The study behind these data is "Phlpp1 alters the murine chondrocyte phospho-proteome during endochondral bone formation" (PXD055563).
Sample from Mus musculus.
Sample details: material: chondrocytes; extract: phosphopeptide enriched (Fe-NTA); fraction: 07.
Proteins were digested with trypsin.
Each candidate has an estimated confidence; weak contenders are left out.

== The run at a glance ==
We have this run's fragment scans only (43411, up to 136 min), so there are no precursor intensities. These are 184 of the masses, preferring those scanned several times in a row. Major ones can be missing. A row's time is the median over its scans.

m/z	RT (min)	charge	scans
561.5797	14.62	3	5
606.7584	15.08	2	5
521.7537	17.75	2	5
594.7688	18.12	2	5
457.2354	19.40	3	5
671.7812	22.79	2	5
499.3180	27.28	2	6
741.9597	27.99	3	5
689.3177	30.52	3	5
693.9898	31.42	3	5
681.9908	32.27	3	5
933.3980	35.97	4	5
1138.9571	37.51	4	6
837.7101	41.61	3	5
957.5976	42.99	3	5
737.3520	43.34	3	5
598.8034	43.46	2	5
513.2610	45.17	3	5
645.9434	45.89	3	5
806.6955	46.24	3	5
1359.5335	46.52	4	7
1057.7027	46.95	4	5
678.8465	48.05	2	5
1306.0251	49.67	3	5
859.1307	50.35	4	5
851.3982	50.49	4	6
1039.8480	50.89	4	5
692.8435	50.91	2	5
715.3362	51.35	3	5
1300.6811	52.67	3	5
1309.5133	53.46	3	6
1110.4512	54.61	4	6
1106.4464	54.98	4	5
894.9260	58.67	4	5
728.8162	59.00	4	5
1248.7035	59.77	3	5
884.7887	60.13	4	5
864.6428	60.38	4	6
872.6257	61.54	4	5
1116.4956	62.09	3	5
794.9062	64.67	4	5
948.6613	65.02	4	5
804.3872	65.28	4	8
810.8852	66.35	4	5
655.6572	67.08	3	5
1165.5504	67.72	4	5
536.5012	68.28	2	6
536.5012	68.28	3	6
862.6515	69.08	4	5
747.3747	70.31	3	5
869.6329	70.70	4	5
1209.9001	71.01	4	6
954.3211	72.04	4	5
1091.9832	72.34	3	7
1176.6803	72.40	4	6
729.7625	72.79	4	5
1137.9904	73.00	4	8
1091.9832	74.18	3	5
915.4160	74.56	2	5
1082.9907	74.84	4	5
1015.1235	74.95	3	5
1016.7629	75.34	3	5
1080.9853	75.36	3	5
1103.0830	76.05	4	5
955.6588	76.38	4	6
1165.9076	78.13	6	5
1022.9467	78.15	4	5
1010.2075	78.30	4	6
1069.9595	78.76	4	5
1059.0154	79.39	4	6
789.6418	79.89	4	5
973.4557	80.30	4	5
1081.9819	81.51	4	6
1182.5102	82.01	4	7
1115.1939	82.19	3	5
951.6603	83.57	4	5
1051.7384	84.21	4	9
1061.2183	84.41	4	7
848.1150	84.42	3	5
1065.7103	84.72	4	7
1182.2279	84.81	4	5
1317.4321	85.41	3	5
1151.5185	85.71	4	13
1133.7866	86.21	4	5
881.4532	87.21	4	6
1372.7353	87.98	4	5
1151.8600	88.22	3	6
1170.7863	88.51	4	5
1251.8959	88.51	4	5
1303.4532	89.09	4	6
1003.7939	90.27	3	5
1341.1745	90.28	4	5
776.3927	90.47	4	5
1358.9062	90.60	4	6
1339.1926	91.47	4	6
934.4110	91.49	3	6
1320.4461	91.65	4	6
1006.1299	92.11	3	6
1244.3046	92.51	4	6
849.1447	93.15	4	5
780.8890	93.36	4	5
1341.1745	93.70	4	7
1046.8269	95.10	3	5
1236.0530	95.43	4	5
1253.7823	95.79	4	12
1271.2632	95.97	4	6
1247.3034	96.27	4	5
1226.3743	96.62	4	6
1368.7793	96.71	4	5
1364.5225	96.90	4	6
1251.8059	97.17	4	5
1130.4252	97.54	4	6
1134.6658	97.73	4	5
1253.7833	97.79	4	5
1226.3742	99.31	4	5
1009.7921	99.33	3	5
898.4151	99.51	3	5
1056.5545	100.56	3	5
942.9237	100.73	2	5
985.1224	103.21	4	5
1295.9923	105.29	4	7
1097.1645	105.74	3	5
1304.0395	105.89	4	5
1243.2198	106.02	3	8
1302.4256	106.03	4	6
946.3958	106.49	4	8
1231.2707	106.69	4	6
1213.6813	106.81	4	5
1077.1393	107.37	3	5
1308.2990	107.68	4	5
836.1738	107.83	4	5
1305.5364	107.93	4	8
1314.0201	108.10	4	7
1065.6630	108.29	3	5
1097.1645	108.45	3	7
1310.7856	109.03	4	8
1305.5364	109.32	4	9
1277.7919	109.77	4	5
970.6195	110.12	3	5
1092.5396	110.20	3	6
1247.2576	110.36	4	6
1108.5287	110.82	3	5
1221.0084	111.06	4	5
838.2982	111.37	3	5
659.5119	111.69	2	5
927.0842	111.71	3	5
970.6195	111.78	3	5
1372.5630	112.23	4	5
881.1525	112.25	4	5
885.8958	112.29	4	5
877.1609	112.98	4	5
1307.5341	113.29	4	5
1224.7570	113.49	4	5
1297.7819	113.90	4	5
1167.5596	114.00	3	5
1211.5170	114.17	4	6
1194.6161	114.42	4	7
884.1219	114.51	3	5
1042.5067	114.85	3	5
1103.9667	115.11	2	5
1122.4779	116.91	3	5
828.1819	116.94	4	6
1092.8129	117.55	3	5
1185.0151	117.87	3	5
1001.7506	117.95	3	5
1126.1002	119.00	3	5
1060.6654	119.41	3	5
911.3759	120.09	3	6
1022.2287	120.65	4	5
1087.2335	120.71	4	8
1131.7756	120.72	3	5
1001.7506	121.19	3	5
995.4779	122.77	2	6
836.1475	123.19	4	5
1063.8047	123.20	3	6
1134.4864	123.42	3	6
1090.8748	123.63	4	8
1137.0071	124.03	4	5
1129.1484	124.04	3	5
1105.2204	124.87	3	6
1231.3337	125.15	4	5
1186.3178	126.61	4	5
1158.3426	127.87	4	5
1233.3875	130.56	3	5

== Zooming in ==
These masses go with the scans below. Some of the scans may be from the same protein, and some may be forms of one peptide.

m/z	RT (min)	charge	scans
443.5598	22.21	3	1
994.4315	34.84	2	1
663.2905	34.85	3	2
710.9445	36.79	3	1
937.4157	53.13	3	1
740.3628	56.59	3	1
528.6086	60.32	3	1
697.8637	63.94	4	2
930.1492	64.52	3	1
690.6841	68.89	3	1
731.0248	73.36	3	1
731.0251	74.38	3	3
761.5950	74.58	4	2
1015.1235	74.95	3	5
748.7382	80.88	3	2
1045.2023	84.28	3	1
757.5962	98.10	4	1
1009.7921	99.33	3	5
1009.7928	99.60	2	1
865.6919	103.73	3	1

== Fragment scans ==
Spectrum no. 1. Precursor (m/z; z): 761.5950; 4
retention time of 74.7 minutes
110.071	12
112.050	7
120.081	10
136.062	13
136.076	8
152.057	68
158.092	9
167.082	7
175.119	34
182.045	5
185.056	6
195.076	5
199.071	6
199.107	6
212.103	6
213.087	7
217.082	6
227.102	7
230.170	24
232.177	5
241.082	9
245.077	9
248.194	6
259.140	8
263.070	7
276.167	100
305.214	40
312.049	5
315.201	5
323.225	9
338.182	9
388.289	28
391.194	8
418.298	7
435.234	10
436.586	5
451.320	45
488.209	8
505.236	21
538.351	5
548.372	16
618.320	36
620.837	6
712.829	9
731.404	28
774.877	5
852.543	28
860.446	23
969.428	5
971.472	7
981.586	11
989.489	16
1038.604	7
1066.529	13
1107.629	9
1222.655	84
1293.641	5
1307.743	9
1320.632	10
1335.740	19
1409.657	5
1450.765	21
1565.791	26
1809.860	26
Sequence: [TMTpro]-K[TMTpro]DEGS[Phospho]DIDDEDM[Oxidation]EELLNDTR - secure
What each peak is: 276.167 -> y2 | 1222.655 -> b6-H3PO4 | 305.214 -> whole tag | 618.320 -> y5 | 175.119 -> y1 | 852.543 -> b2 | 731.404 -> y6 | 1809.860 -> b11-H3PO4 | 1565.791 -> b9-H3PO4 | 860.446 -> y7 | 1450.765 -> b8-H3PO4 | 505.236 -> y4 | 1335.740 -> b7-H3PO4 | 989.489 -> y8 | 981.586 -> b3 | 1320.632 -> b6 | 1107.629 -> b5-H3PO4 | 158.092 -> y1-NH3 | 245.077 -> internal DE | 259.140 -> y2-NH3 | 391.194 -> y3 | 488.209 -> y4-NH3 | 971.472 -> y8-H2O | 1038.604 -> b4 | 263.070 -> internal DM[Oxidation] | 217.082 -> internal DT | 199.071 -> internal DT-H2O | 774.877 -> b8(2+)

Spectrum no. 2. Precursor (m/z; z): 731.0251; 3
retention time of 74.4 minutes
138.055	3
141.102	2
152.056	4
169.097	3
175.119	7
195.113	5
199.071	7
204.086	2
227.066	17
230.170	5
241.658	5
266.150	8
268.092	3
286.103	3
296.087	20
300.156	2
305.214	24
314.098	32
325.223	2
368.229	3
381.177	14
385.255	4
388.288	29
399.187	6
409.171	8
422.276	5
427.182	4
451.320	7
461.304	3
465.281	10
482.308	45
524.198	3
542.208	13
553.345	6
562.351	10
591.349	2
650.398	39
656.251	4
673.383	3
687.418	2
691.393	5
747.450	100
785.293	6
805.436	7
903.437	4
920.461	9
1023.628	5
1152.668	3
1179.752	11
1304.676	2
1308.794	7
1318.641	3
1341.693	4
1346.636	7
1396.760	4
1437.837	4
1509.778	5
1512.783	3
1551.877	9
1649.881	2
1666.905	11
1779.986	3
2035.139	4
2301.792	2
Sequence: [Acetyl]-S[Phospho]DSLDNEEK[TMTpro]PPAPPLR - probable or [Acetyl]-SDS[Phospho]LDNEEK[TMTpro]PPAPPLR - outside chance
Too few site-determining ions to place the modification firmly.
What each peak is (first sequence): 747.450 -> y7 | 482.308 -> y4 | 650.398 -> y6 | 314.098 -> b3-H3PO4 | 305.214 -> whole tag | 227.066 -> b2-H3PO4 | 542.208 -> b5-H3PO4 | 1179.752 -> y8 | 1666.905 -> y12 | 465.281 -> y4-NH3 | 562.351 -> internal EK[TMTpro] | 1551.877 -> y11 | 266.150 -> internal PPA | 1346.636 -> b9-H3PO4 | 805.436 -> internal NEEK[TMTpro] | 175.119 -> y1 | 1308.794 -> y9 | 785.293 -> b7-H3PO4 | 553.345 -> y5 | 241.658 -> y4(2+) | 691.393 -> internal EEK[TMTpro] | 195.113 -> internal PP | 1437.837 -> y10 | 385.255 -> y3 | 427.182 -> b4-H3PO4 | 656.251 -> b6-H3PO4 | 673.383 -> internal EEK[TMTpro]-H2O | 368.229 -> y3-NH3 | 169.097 -> internal PA | 1779.986 -> y13 | 1649.881 -> y12-NH3 | 141.102 -> internal PA-CO

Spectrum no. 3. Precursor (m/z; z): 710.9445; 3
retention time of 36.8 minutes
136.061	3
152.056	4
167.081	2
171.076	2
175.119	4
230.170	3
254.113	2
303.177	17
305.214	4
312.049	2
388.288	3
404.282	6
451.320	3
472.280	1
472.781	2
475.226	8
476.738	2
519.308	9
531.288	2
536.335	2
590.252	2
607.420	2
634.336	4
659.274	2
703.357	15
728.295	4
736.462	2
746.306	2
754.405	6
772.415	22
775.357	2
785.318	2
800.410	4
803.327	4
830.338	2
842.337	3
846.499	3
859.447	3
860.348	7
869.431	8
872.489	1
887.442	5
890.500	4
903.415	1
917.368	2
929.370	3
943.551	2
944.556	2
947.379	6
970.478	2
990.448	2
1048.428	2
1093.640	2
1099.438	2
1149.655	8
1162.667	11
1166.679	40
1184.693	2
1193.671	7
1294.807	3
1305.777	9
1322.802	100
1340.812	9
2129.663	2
Sequence: [TMTpro]-VDDS[Phospho]PSTSGGSS[Phospho]DGDQR - favoured or [TMTpro]-VDDS[Phospho]PSTSGGS[Phospho]SDGDQR - outside chance
Too few site-determining ions to place the modification firmly.
What each peak is (first sequence): 303.177 -> y2 | 703.357 -> b4-H3PO4 | 519.308 -> b2 | 475.226 -> y4 | 860.348 -> y9-H3PO4 | 947.379 -> y10-H3PO4 | 404.282 -> b1 | 887.442 -> b6-H3PO4 | 634.336 -> b3 | 305.214 -> whole tag | 800.410 -> b5-H3PO4 | 803.327 -> y8-H3PO4 | 175.119 -> y1 | 659.274 -> y6-H3PO4 | 590.252 -> y5 | 746.306 -> y7-H3PO4 | 1048.428 -> y11-H3PO4

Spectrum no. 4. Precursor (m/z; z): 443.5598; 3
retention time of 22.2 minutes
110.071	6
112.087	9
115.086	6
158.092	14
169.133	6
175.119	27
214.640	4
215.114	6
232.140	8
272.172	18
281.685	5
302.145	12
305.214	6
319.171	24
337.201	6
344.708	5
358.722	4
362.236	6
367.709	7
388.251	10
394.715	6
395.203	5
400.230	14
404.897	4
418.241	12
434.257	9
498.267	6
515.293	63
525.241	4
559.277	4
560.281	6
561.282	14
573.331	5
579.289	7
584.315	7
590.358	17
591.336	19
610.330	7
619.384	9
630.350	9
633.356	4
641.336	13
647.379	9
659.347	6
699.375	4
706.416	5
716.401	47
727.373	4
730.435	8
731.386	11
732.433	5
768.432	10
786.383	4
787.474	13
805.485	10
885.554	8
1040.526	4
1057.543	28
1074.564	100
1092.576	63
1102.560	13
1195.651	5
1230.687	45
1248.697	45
Sequence: [TMTpro]-ERGS[Phospho]PVSGR - secure
What each peak is: 515.293 -> y5 | 716.401 -> b4-H3PO4 | 175.119 -> y1 | 319.171 -> y3 | 590.358 -> b2 | 158.092 -> y1-NH3 | 400.230 -> y4-H2O | 641.336 -> y7-H3PO4 | 302.145 -> y3-NH3 | 418.241 -> y4 | 647.379 -> b3 | 434.257 -> b1 | 619.384 -> a3 | 630.350 -> b3-NH3 | 112.087 -> imm(R-NH3) | 232.140 -> y2 | 584.315 -> y6-H3PO4 | 215.114 -> y2-NH3 | 305.214 -> whole tag | 498.267 -> y5-NH3 | 573.331 -> b2-NH3

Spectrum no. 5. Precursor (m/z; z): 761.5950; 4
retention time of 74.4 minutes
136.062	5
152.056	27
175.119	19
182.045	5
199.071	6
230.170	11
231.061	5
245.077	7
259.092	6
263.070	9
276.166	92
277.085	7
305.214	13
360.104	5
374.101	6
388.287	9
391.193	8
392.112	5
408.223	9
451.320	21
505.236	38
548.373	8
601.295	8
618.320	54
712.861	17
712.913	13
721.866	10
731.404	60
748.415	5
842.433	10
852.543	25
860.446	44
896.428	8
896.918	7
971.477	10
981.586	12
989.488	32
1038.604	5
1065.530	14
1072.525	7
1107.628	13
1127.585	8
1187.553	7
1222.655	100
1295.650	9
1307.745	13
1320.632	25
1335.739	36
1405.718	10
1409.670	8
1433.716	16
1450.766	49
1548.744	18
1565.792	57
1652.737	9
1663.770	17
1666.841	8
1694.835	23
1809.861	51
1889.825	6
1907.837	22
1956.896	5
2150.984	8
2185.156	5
Same precursor as scan 1 and at about the same time. Recurring here: scan 1's y1, y2, y3, y4, y5, y6, y7 and y8.
Sequence: [TMTpro]-K[TMTpro]DEGS[Phospho]DIDDEDM[Oxidation]EELLNDTR - secure
What each peak is: 1222.655 -> b6-H3PO4 | 276.166 -> y2 | 731.404 -> y6 | 1565.792 -> b9-H3PO4 | 618.320 -> y5 | 1809.861 -> b11-H3PO4 | 1450.766 -> b8-H3PO4 | 860.446 -> y7 | 505.236 -> y4 | 1335.739 -> b7-H3PO4 | 989.488 -> y8 | 852.543 -> b2 | 1320.632 -> b6 | 1694.835 -> b10-H3PO4 | 1907.837 -> b11 | 175.119 -> y1 | 1548.744 -> b8 | 1663.770 -> b9 | 1433.716 -> b7 | 305.214 -> whole tag | 1107.628 -> b5-H3PO4 | 981.586 -> b3 | 842.433 -> y7-H2O | 1405.718 -> a7 | 971.477 -> y8-H2O | 263.070 -> internal DM[Oxidation] | 601.295 -> y5-NH3 | 391.193 -> y3 | 896.918 -> b10(2+) | 245.077 -> internal DE | 1072.525 -> y9-CH4SO | 277.085 -> internal M[Oxidation]E | 1187.553 -> y10-CH4SO | 374.101 -> internal EDM[Oxidation]-H2O | 1889.825 -> b11-H2O | 259.092 -> internal EE | 1038.604 -> b4 | 360.104 -> internal DDE | 392.112 -> internal EDM[Oxidation] | 231.061 -> internal DD | 1956.896 -> b12-H3PO4

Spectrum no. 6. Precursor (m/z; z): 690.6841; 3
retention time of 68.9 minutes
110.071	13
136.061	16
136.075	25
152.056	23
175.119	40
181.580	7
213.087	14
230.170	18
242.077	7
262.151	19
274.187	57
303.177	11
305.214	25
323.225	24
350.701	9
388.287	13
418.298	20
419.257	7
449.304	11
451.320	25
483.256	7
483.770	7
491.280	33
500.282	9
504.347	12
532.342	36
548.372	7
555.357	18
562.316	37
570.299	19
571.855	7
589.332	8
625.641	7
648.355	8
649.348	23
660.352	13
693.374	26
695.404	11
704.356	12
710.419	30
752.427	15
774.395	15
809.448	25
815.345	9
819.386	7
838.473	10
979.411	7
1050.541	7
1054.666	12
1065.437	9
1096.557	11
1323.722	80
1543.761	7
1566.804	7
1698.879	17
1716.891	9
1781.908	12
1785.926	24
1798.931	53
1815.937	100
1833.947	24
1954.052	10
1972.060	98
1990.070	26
Sequence: [TMTpro]-TSSS[Phospho]PLSC[Carbamidomethyl]RPLPEVR - uncertain or [TMTpro]-TSS[Phospho]SPLSC[Carbamidomethyl]RPLPEVR - outside chance or [TMTpro]-TS[Phospho]SSPLSC[Carbamidomethyl]RPLPEVR - outside chance or [TMTpro]-T[Phospho]SSSPLSC[Carbamidomethyl]RPLPEVR - outside chance
Too few site-determining ions to place the modification firmly.
What each peak is (first sequence): 1323.722 -> y11 | 274.187 -> y2 | 175.119 -> y1 | 562.316 -> b3-H2O | 710.419 -> y6 | 305.214 -> whole tag | 649.348 -> b4-H3PO4 | 1698.879 -> b13-H3PO4 | 1096.557 -> y9-NH3 | 500.282 -> y4 | 483.256 -> y4-NH3 | 1566.804 -> y14-H3PO4

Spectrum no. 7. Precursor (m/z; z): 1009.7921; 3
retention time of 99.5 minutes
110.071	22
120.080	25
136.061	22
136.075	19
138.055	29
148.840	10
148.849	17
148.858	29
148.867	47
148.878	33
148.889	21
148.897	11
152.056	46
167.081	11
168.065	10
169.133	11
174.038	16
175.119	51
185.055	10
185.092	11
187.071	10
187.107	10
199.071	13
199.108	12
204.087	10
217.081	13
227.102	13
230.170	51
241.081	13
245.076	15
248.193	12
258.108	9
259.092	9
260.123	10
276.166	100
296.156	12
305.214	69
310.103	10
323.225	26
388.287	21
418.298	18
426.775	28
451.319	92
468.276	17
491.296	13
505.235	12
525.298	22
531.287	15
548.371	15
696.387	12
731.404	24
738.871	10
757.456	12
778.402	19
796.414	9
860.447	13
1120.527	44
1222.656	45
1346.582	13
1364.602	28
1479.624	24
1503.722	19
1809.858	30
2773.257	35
Relative to scan 1, the neutral mass is about 16.00 Da lighter. The peaks in common include that scan's y1, y2, y4, y6 and y7.
Sequence: [TMTpro]-K[TMTpro]DEGS[Phospho]DIDDEDMEELLNDTR - secure
What each peak is: 276.166 -> y2 | 305.214 -> whole tag | 175.119 -> y1 | 1222.656 -> b6-H3PO4 | 1120.527 -> y9 | 1809.858 -> b11-H3PO4 | 426.775 -> b2(2+) | 1364.602 -> y11 | 1479.624 -> y12 | 731.404 -> y6 | 1346.582 -> y11-H2O | 860.447 -> y7 | 491.296 -> b3(2+) | 505.235 -> y4

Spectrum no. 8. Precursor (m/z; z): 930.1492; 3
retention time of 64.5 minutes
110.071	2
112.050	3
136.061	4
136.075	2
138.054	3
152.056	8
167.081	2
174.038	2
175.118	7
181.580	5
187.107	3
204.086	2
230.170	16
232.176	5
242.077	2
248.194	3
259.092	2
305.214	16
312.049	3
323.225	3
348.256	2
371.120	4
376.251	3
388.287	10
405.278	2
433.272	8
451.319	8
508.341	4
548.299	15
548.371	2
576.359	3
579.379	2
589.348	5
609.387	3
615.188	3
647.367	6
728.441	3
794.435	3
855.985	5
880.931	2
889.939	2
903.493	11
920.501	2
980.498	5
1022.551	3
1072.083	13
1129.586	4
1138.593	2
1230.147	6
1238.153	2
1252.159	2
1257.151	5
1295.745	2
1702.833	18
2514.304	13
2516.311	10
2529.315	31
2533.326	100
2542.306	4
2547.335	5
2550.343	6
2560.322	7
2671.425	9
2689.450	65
Sequence: [TMTpro]-QDVFGEGS[Phospho]EERK[TMTpro]ETGK[TMTpro] - secure
What each peak is: 305.214 -> whole tag | 548.299 -> b2 | 1072.083 -> y14-H3PO4(2+) | 451.319 -> y1 | 433.272 -> b1 | 647.367 -> b3 | 980.498 -> b6 | 855.985 -> y10-H3PO4(2+) | 508.341 -> y2 | 794.435 -> b4 | 609.387 -> y3 | 1022.551 -> y13-H3PO4(2+) | 728.441 -> y7(2+) | 920.501 -> y11-H3PO4(2+) | 405.278 -> a1

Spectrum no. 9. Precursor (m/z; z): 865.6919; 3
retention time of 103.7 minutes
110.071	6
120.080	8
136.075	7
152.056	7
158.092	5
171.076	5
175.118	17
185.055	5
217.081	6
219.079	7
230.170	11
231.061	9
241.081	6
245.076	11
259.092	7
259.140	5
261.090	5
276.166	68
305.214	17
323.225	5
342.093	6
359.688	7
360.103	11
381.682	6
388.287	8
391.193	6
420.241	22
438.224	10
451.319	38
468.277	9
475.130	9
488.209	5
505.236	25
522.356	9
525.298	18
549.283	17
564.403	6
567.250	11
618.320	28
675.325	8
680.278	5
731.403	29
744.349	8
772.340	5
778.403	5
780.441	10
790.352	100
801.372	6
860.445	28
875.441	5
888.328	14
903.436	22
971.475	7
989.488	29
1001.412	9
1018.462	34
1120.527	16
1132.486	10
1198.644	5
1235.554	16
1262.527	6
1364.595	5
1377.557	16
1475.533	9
Relative to scan 7, the neutral mass is about 432.30 Da lighter. The peaks in common include that scan's y1, y2, y4, y6, y7, y9 and y11.
Sequence: [TMTpro]-DEGS[Phospho]DIDDEDMEELLNDTR - secure
What each peak is: 790.352 -> b5-H3PO4 | 276.166 -> y2 | 1018.462 -> b7-H3PO4 | 731.403 -> y6 | 989.488 -> y8 | 618.320 -> y5 | 860.445 -> y7 | 505.236 -> y4 | 903.436 -> b6-H3PO4 | 420.241 -> b1 | 175.118 -> y1 | 549.283 -> b2 | 305.214 -> whole tag | 1120.527 -> y9 | 1235.554 -> y10 | 1377.557 -> b10-H3PO4 | 888.328 -> b5 | 360.103 -> internal DDE | 245.076 -> internal DE | 1001.412 -> b6 | 475.130 -> internal DDED | 231.061 -> internal DD | 1475.533 -> b10 | 675.325 -> b4-H3PO4 | 971.475 -> y8-H2O | 259.092 -> internal EE | 342.093 -> internal DDE-H2O | 391.193 -> y3 | 1262.527 -> b9-H3PO4 | 241.081 -> internal EE-H2O | 217.081 -> internal DT | 488.209 -> y4-NH3 | 261.090 -> internal ME | 158.092 -> y1-NH3 | 259.140 -> y2-NH3 | 1364.595 -> y11

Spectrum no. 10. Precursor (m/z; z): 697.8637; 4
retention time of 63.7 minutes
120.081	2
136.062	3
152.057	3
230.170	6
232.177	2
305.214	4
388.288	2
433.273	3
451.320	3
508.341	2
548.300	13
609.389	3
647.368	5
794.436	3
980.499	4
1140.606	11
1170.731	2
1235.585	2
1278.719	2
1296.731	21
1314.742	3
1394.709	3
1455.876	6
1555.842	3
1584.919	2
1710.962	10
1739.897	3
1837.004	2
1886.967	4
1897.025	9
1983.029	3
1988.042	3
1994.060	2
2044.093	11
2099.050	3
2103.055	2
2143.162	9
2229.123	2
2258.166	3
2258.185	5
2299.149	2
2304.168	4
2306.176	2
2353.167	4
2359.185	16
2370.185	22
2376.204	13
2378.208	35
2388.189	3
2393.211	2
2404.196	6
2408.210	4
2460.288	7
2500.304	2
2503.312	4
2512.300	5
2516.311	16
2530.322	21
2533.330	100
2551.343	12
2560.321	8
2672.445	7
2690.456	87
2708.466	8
The same neutral mass as scan 8, at another charge. Shared peaks include scan 8's b1, b2, b3, b4, b6, y1, y2 and y3.
Sequence: [TMTpro]-QDVFGEGS[Phospho]EERK[TMTpro]ETGK[TMTpro] - secure
What each peak is: 548.300 -> b2 | 2044.093 -> y13-H3PO4 | 1710.962 -> y10-H3PO4 | 1897.025 -> y12-H3PO4 | 2143.162 -> y14-H3PO4 | 1455.876 -> y7 | 647.368 -> b3 | 2258.185 -> y15-H3PO4 | 305.214 -> whole tag | 980.499 -> b6 | 451.320 -> y1 | 433.273 -> b1 | 609.389 -> y3 | 794.436 -> b4 | 120.081 -> imm(F) | 508.341 -> y2 | 1584.919 -> y8 | 1170.731 -> y5 | 1235.585 -> b9-H3PO4

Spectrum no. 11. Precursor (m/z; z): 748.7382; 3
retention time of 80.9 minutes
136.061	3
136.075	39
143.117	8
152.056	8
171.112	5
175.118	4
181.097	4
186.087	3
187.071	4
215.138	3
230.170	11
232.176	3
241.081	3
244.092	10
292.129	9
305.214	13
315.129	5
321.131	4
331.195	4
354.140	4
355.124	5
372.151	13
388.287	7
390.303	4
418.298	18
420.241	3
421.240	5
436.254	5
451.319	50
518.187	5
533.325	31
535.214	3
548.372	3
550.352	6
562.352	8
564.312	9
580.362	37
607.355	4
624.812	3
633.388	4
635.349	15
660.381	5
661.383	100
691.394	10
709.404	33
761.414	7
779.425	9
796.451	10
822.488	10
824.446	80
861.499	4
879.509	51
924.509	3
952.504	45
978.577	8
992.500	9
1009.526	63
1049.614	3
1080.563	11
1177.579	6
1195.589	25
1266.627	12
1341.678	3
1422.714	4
Sequence: [TMTpro]-IDQYQGADAVGLEEK[TMTpro] - secure
What each peak is: 661.383 -> b3 | 824.446 -> b4 | 1009.526 -> b6 | 879.509 -> y5 | 451.319 -> y1 | 952.504 -> b5 | 136.075 -> imm(Y) | 580.362 -> y2 | 709.404 -> y3 | 533.325 -> b2 | 1195.589 -> b8 | 418.298 -> b1 | 372.151 -> internal QGAD | 305.214 -> whole tag | 1266.627 -> b9 | 1080.563 -> b7 | 822.488 -> y4 | 796.451 -> a4 | 244.092 -> internal DQ | 691.394 -> y3-H2O | 292.129 -> internal QY | 992.500 -> b6-NH3 | 978.577 -> y6 | 143.117 -> internal AV-CO | 562.352 -> y2-H2O | 1177.579 -> b8-H2O | 315.129 -> internal GADA | 171.112 -> internal AV | 633.388 -> a3 | 390.303 -> a1 | 861.499 -> y5-H2O | 1422.714 -> b11 | 187.071 -> internal AD | 535.214 -> internal DQYQ | 186.087 -> internal QG | 924.509 -> a5 | 1049.614 -> y7

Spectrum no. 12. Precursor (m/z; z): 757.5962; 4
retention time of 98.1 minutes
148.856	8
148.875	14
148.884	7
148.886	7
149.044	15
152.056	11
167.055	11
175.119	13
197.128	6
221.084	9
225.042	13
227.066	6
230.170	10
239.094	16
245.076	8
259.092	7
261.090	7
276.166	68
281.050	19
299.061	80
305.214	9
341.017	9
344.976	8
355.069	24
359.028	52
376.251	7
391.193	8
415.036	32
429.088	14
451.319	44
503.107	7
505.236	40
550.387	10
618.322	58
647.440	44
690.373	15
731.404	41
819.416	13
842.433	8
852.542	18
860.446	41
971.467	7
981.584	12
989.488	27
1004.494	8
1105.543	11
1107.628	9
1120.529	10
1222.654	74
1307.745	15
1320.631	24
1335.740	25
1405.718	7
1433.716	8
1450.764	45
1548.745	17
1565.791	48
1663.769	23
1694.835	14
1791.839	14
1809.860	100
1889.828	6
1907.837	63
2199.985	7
Same neutral mass as scan 7, at another charge. Recurring here: scan 7's y1, y2, y4, y6, y7 and y9.
Sequence: [TMTpro]-K[TMTpro]DEGS[Phospho]DIDDEDMEELLNDTR - secure
What each peak is: 1809.860 -> b11-H3PO4 | 1222.654 -> b6-H3PO4 | 276.166 -> y2 | 1907.837 -> b11 | 618.322 -> y5 | 1565.791 -> b9-H3PO4 | 1450.764 -> b8-H3PO4 | 860.446 -> y7 | 731.404 -> y6 | 505.236 -> y4 | 989.488 -> y8 | 1335.740 -> b7-H3PO4 | 1320.631 -> b6 | 1663.769 -> b9 | 852.542 -> b2 | 1548.745 -> b8 | 1694.835 -> b10-H3PO4 | 175.119 -> y1 | 981.584 -> b3 | 1120.529 -> y9 | 305.214 -> whole tag | 1107.628 -> b5-H3PO4 | 245.076 -> internal DE | 391.193 -> y3 | 1433.716 -> b7 | 842.433 -> y7-H2O | 1405.718 -> a7 | 259.092 -> internal EE | 261.090 -> internal ME | 227.066 -> internal DE-H2O | 1889.828 -> b11-H2O

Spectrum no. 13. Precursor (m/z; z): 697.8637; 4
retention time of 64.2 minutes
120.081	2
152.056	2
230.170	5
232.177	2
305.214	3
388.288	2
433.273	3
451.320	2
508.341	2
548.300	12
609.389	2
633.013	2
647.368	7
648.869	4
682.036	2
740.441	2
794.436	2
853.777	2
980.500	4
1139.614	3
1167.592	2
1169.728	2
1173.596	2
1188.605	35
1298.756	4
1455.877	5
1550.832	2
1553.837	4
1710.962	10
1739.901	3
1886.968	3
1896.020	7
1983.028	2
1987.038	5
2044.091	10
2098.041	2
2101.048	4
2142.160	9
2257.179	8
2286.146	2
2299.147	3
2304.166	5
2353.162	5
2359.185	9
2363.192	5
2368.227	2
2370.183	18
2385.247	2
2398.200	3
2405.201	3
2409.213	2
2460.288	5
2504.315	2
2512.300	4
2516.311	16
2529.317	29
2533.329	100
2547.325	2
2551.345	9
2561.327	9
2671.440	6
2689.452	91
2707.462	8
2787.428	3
Same precursor as scan 10. The peaks in common include that scan's b2, b3, b4, b6, y1, y2, y3 and y7.
Sequence: [TMTpro]-QDVFGEGS[Phospho]EERK[TMTpro]ETGK[TMTpro] - probable
What each peak is: 548.300 -> b2 | 1710.962 -> y10-H3PO4 | 2044.091 -> y13-H3PO4 | 647.368 -> b3 | 1455.877 -> y7 | 980.500 -> b6 | 305.214 -> whole tag | 433.273 -> b1 | 120.081 -> imm(F) | 609.389 -> y3 | 451.320 -> y1 | 794.436 -> b4 | 508.341 -> y2

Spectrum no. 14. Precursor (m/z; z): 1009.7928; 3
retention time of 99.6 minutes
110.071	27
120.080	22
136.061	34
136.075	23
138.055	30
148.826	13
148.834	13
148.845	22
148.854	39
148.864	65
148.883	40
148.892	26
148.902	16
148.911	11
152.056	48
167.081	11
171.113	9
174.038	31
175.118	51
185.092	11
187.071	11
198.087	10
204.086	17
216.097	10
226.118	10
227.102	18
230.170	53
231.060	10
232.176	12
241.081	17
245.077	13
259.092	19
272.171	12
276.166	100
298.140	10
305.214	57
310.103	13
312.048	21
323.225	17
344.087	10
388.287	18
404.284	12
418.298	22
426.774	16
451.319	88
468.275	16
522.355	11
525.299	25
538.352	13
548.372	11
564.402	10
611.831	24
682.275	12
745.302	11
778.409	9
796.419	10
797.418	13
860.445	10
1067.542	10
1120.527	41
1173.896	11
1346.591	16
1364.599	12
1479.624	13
The same neutral mass as scan 12, in a different charge state. Shared peaks include scan 12's y1, y2, y7 and y9.
Sequence: [TMTpro]-K[TMTpro]DEGS[Phospho]DIDDEDMEELLNDTR - probable
What each peak is: 276.166 -> y2 | 305.214 -> whole tag | 175.118 -> y1 | 1120.527 -> y9 | 611.831 -> b6-H3PO4(2+) | 426.774 -> b2(2+) | 1346.591 -> y11-H2O | 1479.624 -> y12 | 1364.599 -> y11 | 860.445 -> y7

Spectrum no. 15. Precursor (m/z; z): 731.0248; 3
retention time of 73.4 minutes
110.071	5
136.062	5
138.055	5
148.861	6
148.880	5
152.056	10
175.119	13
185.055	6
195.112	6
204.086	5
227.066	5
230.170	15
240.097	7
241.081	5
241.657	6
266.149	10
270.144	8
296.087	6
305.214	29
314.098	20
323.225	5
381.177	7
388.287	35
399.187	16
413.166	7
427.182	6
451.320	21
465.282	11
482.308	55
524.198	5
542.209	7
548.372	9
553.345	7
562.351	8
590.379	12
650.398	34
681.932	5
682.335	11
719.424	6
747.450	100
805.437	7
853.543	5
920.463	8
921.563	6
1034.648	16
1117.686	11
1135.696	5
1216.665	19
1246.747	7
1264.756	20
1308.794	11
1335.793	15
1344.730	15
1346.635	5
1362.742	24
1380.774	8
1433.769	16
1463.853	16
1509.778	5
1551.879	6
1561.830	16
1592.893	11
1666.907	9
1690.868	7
The same precursor as scan 2. Recurring here: scan 2's y4, y4(2+), y5, y6, y7, y9, y11 and y12.
Sequence: [Acetyl]-S[Phospho]DSLDNEEK[TMTpro]PPAPPLR - favoured or [Acetyl]-SDS[Phospho]LDNEEK[TMTpro]PPAPPLR - outside chance
Too few site-determining ions to place the modification firmly.
What each peak is (first sequence): 747.450 -> y7 | 482.308 -> y4 | 650.398 -> y6 | 305.214 -> whole tag | 314.098 -> b3-H3PO4 | 175.119 -> y1 | 590.379 -> y8(2+) | 465.282 -> y4-NH3 | 1308.794 -> y9 | 266.149 -> internal PPA | 1666.907 -> y12 | 805.437 -> internal NEEK[TMTpro] | 542.209 -> b5-H3PO4 | 553.345 -> y5 | 427.182 -> b4-H3PO4 | 241.657 -> y4(2+) | 719.424 -> y10(2+) | 1551.879 -> y11 | 227.066 -> b2-H3PO4 | 1346.635 -> b9-H3PO4

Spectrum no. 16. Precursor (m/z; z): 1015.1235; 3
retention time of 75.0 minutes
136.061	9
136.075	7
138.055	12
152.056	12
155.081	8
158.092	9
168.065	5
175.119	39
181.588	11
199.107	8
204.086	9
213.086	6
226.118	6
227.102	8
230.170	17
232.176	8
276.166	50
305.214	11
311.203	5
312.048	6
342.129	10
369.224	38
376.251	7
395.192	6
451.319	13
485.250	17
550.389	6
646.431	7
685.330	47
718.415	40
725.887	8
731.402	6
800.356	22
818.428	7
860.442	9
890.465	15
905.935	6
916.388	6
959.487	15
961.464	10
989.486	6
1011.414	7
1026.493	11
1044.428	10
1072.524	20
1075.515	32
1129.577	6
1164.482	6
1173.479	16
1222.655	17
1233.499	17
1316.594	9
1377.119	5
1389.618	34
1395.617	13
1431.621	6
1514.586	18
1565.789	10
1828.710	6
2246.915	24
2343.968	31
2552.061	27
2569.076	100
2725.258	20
Same neutral mass as scan 1, at another charge and at about the same time. Shared peaks include that scan's y1, y2, y6, y7 and y8.
Sequence: [TMTpro]-K[TMTpro]DEGS[Phospho]DIDDEDM[Oxidation]EELLNDTR - probable
What each peak is: 276.166 -> y2 | 175.119 -> y1 | 1072.524 -> y9-CH4SO | 1222.655 -> b6-H3PO4 | 305.214 -> whole tag | 1565.789 -> b9-H3PO4 | 860.442 -> y7 | 158.092 -> y1-NH3 | 1316.594 -> y11-CH4SO | 725.887 -> b8-H3PO4(2+) | 1431.621 -> y12-CH4SO | 989.486 -> y8 | 731.402 -> y6

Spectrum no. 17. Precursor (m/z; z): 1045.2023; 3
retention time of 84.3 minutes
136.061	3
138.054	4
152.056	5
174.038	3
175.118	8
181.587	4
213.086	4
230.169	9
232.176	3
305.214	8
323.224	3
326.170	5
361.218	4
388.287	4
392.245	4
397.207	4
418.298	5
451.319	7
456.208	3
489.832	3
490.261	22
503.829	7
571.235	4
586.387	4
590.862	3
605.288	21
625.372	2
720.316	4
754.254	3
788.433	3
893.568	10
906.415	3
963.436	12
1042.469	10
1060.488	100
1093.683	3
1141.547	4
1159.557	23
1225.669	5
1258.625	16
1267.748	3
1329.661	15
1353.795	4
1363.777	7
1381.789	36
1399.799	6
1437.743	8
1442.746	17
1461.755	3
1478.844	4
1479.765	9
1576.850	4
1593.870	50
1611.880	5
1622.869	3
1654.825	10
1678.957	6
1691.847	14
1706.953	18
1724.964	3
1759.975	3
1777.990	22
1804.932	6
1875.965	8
Sequence: [TMTpro]-SK[TMTpro]S[Phospho]ISSSNPDLAVVPGSVDDEVSR - probable
What each peak is: 1060.488 -> y10 | 1593.870 -> b10-H3PO4 | 1381.789 -> b8-H3PO4 | 1159.557 -> y11 | 490.261 -> y4 | 1777.990 -> b12-H3PO4 | 605.288 -> y5 | 1706.953 -> b11-H3PO4 | 1442.746 -> y14 | 1258.625 -> y12 | 1329.661 -> y13 | 1691.847 -> b10 | 963.436 -> y9 | 893.568 -> b3-H3PO4 | 1042.469 -> y10-H2O | 1654.825 -> y16 | 1479.765 -> b8 | 305.214 -> whole tag | 175.118 -> y1 | 1875.965 -> b12 | 503.829 -> b4-H3PO4(2+) | 1804.932 -> b11 | 326.170 -> internal PDL | 720.316 -> y6 | 1141.547 -> y11-H2O | 213.086 -> internal PD | 1478.844 -> b9-H3PO4 | 361.218 -> y3 | 397.207 -> internal PDLA | 571.235 -> internal PGSVDD | 392.245 -> b1 | 1267.748 -> b7-H3PO4 | 1093.683 -> b5-H3PO4 | 1461.755 -> b8-H2O | 456.208 -> internal PGSVD | 906.415 -> y8 | 590.862 -> b6-H3PO4(2+)

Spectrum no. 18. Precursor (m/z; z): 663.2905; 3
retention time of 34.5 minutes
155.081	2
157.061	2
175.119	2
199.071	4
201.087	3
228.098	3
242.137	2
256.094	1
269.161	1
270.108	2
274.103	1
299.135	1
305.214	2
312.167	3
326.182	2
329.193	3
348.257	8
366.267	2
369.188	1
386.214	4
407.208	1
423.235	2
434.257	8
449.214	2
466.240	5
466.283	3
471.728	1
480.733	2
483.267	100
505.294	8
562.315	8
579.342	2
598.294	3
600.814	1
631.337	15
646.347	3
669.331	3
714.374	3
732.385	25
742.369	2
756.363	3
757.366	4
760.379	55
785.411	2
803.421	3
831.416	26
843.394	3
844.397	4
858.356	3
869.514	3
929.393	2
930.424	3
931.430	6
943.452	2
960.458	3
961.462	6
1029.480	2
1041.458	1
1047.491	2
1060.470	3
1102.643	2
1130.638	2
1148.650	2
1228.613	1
Sequence: [TMTpro]-EAGS[Phospho]EAESSSADPGPGR - secure
What each peak is: 483.267 -> y5 | 760.379 -> b5-H3PO4 | 831.416 -> b6-H3PO4 | 631.337 -> b4-H3PO4 | 562.315 -> b3 | 505.294 -> b2 | 434.257 -> b1 | 466.240 -> y5-NH3 | 386.214 -> y4 | 598.294 -> y6 | 930.424 -> y10 | 329.193 -> y3 | 201.087 -> internal EA | 669.331 -> y7 | 858.356 -> b5 | 756.363 -> y8 | 312.167 -> y3-NH3 | 843.394 -> y9 | 960.458 -> b7-H3PO4 | 242.137 -> y5(2+) | 1047.491 -> b8-H3PO4 | 270.108 -> internal DPG | 305.214 -> whole tag | 929.393 -> b6 | 175.119 -> y1 | 155.081 -> internal PG | 369.188 -> y4-NH3 | 256.094 -> internal SAD-H2O | 1041.458 -> y11-H2O | 274.103 -> internal SAD

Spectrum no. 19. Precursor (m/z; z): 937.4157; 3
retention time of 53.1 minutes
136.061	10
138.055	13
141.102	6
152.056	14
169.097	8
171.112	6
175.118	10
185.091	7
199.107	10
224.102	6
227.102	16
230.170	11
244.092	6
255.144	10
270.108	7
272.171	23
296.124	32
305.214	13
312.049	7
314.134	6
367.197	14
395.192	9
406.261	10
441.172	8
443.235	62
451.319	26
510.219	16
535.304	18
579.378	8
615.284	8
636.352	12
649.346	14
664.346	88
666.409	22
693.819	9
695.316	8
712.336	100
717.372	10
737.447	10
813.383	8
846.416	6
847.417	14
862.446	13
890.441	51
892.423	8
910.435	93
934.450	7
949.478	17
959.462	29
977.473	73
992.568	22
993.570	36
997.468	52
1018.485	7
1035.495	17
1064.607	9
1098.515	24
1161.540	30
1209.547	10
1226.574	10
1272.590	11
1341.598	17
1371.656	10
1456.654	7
Sequence: [TMTpro]-TEEPESPES[Phospho]VDQTSPTPGDGNPR - probable
What each peak is: 712.336 -> y7 | 910.435 -> y9 | 664.346 -> b3 | 977.473 -> b6 | 443.235 -> y4 | 997.468 -> y10 | 890.441 -> b5 | 296.124 -> internal PES-H2O | 959.462 -> b6-H2O | 1098.515 -> y11 | 272.171 -> y2 | 535.304 -> b2 | 1341.598 -> y13 | 949.478 -> a6 | 227.102 -> internal EP | 305.214 -> whole tag | 862.446 -> a5 | 636.352 -> a3 | 1272.590 -> b9-H3PO4 | 406.261 -> b1 | 1209.547 -> y12-NH3 | 199.107 -> internal PT | 1226.574 -> y12 | 255.144 -> y2-NH3 | 1371.656 -> b10-H3PO4 | 175.118 -> y1 | 441.172 -> internal PGDGN | 695.316 -> y7-NH3 | 615.284 -> y6 | 892.423 -> y9-H2O | 813.383 -> y8 | 185.091 -> internal SP | 270.108 -> internal PGD | 314.134 -> internal PES | 244.092 -> internal DQ | 171.112 -> internal PT-CO

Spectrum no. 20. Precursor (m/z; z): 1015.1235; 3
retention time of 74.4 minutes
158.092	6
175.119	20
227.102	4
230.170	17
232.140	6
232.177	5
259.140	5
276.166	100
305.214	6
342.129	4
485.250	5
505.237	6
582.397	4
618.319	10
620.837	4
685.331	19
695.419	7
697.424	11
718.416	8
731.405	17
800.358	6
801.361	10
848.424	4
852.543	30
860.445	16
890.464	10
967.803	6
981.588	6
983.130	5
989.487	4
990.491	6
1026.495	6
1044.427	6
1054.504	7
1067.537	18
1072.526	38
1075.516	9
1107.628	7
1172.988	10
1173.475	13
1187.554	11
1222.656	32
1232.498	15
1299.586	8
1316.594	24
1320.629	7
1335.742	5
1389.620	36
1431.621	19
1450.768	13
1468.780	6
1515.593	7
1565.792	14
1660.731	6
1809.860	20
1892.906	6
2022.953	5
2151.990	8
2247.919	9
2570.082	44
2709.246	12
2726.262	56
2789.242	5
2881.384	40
The same precursor as scan 16. The peaks in common include scan 16's y1, y2, y6, y7 and y8.
Sequence: [TMTpro]-K[TMTpro]DEGS[Phospho]DIDDEDM[Oxidation]EELLNDTR - secure
What each peak is: 276.166 -> y2 | 1072.526 -> y9-CH4SO | 1222.656 -> b6-H3PO4 | 852.543 -> b2 | 1316.594 -> y11-CH4SO | 1809.860 -> b11-H3PO4 | 175.119 -> y1 | 1431.621 -> y12-CH4SO | 731.405 -> y6 | 860.445 -> y7 | 1565.792 -> b9-H3PO4 | 1450.768 -> b8-H3PO4 | 1187.554 -> y10-CH4SO | 618.319 -> y5 | 1107.628 -> b5-H3PO4 | 1320.629 -> b6 | 158.092 -> y1-NH3 | 981.588 -> b3 | 305.214 -> whole tag | 505.237 -> y4 | 1335.742 -> b7-H3PO4 | 259.140 -> y2-NH3 | 989.487 -> y8

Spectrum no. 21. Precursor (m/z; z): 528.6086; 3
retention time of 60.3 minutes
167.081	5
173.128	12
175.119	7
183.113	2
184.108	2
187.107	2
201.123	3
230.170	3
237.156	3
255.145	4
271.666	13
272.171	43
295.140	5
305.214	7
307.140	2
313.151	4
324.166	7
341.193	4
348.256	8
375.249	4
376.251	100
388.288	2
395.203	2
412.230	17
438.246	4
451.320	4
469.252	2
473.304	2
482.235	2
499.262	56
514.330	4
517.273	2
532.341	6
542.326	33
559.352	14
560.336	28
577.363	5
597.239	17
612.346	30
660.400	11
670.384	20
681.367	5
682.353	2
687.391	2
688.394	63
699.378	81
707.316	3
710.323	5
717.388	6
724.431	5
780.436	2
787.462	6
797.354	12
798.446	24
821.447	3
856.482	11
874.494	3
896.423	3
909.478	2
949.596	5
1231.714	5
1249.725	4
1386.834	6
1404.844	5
Sequence: [TMTpro]-APSQVSISAS[Phospho]PR - secure
What each peak is: 376.251 -> b1 | 699.378 -> y7-H3PO4 | 688.394 -> b4 | 499.262 -> y5-H3PO4 | 272.171 -> y2 | 542.326 -> b3-H2O | 612.346 -> y6-H3PO4 | 560.336 -> b3 | 798.446 -> y8-H3PO4 | 670.384 -> b4-H2O | 412.230 -> y4-H3PO4 | 597.239 -> y5 | 797.354 -> y7 | 173.128 -> internal SI-CO | 660.400 -> a4 | 856.482 -> b6-H2O | 348.256 -> a1 | 305.214 -> whole tag | 175.119 -> y1 | 532.341 -> a3 | 787.462 -> b5 | 710.323 -> y6 | 295.140 -> internal PSQ-H2O | 255.145 -> y2-NH3 | 341.193 -> y3-H3PO4 | 313.151 -> internal PSQ | 874.494 -> b6 | 201.123 -> internal SI | 896.423 -> y8 | 473.304 -> b2 | 183.113 -> internal SI-H2O | 187.107 -> internal VS

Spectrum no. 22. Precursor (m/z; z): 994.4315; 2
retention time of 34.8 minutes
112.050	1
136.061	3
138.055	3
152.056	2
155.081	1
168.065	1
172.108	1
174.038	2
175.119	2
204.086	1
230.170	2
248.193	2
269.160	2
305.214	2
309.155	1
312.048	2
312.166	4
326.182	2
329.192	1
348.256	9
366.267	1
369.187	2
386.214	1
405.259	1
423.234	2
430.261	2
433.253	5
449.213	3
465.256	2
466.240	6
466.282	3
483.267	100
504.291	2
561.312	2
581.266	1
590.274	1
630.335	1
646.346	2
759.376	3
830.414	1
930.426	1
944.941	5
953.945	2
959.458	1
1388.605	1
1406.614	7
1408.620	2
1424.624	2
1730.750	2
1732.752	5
The same neutral mass as scan 18, at another charge and at about the same time. Shared peaks include that scan's y1, y3, y4, y5 and y10.
Sequence: [TMTpro]-EAGS[Phospho]EAESSSADPGPGR - favoured
What each peak is: 483.267 -> y5 | 466.240 -> y5-NH3 | 312.166 -> y3-NH3 | 175.119 -> y1 | 305.214 -> whole tag | 369.187 -> y4-NH3 | 386.214 -> y4 | 329.192 -> y3 | 930.426 -> y10 | 309.155 -> internal PGPG | 155.081 -> internal PG | 581.266 -> y6-NH3

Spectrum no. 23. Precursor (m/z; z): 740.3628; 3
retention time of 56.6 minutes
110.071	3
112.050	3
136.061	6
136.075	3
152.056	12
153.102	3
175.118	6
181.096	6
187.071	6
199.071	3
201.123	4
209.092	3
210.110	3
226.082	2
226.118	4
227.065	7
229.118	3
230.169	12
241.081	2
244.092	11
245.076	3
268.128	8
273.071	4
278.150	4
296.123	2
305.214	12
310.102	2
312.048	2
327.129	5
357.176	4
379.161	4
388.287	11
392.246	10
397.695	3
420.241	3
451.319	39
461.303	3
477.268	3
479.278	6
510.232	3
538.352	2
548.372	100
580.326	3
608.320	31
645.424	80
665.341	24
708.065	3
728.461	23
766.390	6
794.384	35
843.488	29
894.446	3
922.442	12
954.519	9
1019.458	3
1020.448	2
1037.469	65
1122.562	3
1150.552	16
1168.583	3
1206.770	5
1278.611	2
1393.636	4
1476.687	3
Sequence: [TMTpro]-SSEGEQDLQDT[Phospho]PPK[TMTpro] - secure
What each peak is: 548.372 -> y2 | 645.424 -> y3 | 1037.469 -> b7 | 451.319 -> y1 | 794.384 -> b5 | 608.320 -> b3 | 843.488 -> y5-H3PO4 | 665.341 -> b4 | 728.461 -> y4-H3PO4 | 1150.552 -> b8 | 922.442 -> b6 | 305.214 -> whole tag | 244.092 -> internal QD | 392.246 -> b1 | 479.278 -> b2 | 766.390 -> a5 | 187.071 -> internal EG | 201.123 -> internal DL-CO | 1393.636 -> b10 | 357.176 -> internal QDL | 1019.458 -> b7-H2O | 894.446 -> a6 | 1122.562 -> a8 | 229.118 -> internal DL | 1476.687 -> b11-H3PO4 | 580.326 -> a3 | 1278.611 -> b9 | 1020.448 -> b7-NH3

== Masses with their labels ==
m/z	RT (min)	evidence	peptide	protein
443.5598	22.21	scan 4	[TMTpro]-ERGS[Phospho]PVSGR	Arfgef2
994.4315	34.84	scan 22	[TMTpro]-EAGS[Phospho]EAESSSADPGPGR (uncertain)	Rrp1, if the peptide is right
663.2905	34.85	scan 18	[TMTpro]-EAGS[Phospho]EAESSSADPGPGR	Rrp1
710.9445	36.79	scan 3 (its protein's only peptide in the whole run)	[TMTpro]-VDDS[Phospho]PSTSGGSS[Phospho]DGDQR (site uncertain)	Ube2e2 (rests on one peptide)
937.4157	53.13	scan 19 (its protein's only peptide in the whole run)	[TMTpro]-TEEPESPES[Phospho]VDQTSPTPGDGNPR	Slc12a7 (rests on one peptide)
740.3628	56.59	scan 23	[TMTpro]-SSEGEQDLQDT[Phospho]PPK[TMTpro]	Rrp1
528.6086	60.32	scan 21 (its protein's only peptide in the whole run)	[TMTpro]-APSQVSISAS[Phospho]PR	Nav2 (rests on one peptide)
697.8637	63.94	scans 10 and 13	[TMTpro]-QDVFGEGS[Phospho]EERK[TMTpro]ETGK[TMTpro]	Slc38a10
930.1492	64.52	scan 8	[TMTpro]-QDVFGEGS[Phospho]EERK[TMTpro]ETGK[TMTpro]	Slc38a10
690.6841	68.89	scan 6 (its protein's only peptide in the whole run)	[TMTpro]-TSSS[Phospho]PLSC[Carbamidomethyl]RPLPEVR (site uncertain)	Sh3pxd2b (rests on one peptide)
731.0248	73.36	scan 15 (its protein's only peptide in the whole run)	[Acetyl]-S[Phospho]DSLDNEEK[TMTpro]PPAPPLR (site uncertain)	Pak3 (rests on one peptide)
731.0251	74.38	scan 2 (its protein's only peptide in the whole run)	[Acetyl]-S[Phospho]DSLDNEEK[TMTpro]PPAPPLR (site uncertain)	Pak3 (rests on one peptide)
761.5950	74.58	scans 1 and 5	[TMTpro]-K[TMTpro]DEGS[Phospho]DIDDEDM[Oxidation]EELLNDTR	Ddx55
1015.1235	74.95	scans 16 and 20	[TMTpro]-K[TMTpro]DEGS[Phospho]DIDDEDM[Oxidation]EELLNDTR	Ddx55
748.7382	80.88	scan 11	[TMTpro]-IDQYQGADAVGLEEK[TMTpro]	Txnl1
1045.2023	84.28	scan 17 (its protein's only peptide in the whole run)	[TMTpro]-SK[TMTpro]S[Phospho]ISSSNPDLAVVPGSVDDEVSR	Dock6 (rests on one peptide)
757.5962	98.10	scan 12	[TMTpro]-K[TMTpro]DEGS[Phospho]DIDDEDMEELLNDTR	Ddx55
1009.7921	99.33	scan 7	[TMTpro]-K[TMTpro]DEGS[Phospho]DIDDEDMEELLNDTR	Ddx55
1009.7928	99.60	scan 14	[TMTpro]-K[TMTpro]DEGS[Phospho]DIDDEDMEELLNDTR	Ddx55
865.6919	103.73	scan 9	[TMTpro]-DEGS[Phospho]DIDDEDMEELLNDTR	Ddx55

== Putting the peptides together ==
- Scans 1, 5, 7, 9, 12, 14, 16 and 20: 2 peptides of ATP-dependent RNA helicase DDX55 (Ddx55, Q6ZPL9). These scans cover residues 540-559 of its 600 residues.
- Scans 18 and 23: 2 peptides of Ribosomal RNA processing protein 1 homolog A (Rrp1, P56183). These scans cover residues 309-322 and 431-447 of its 494 residues. Scan 22 may belong here too.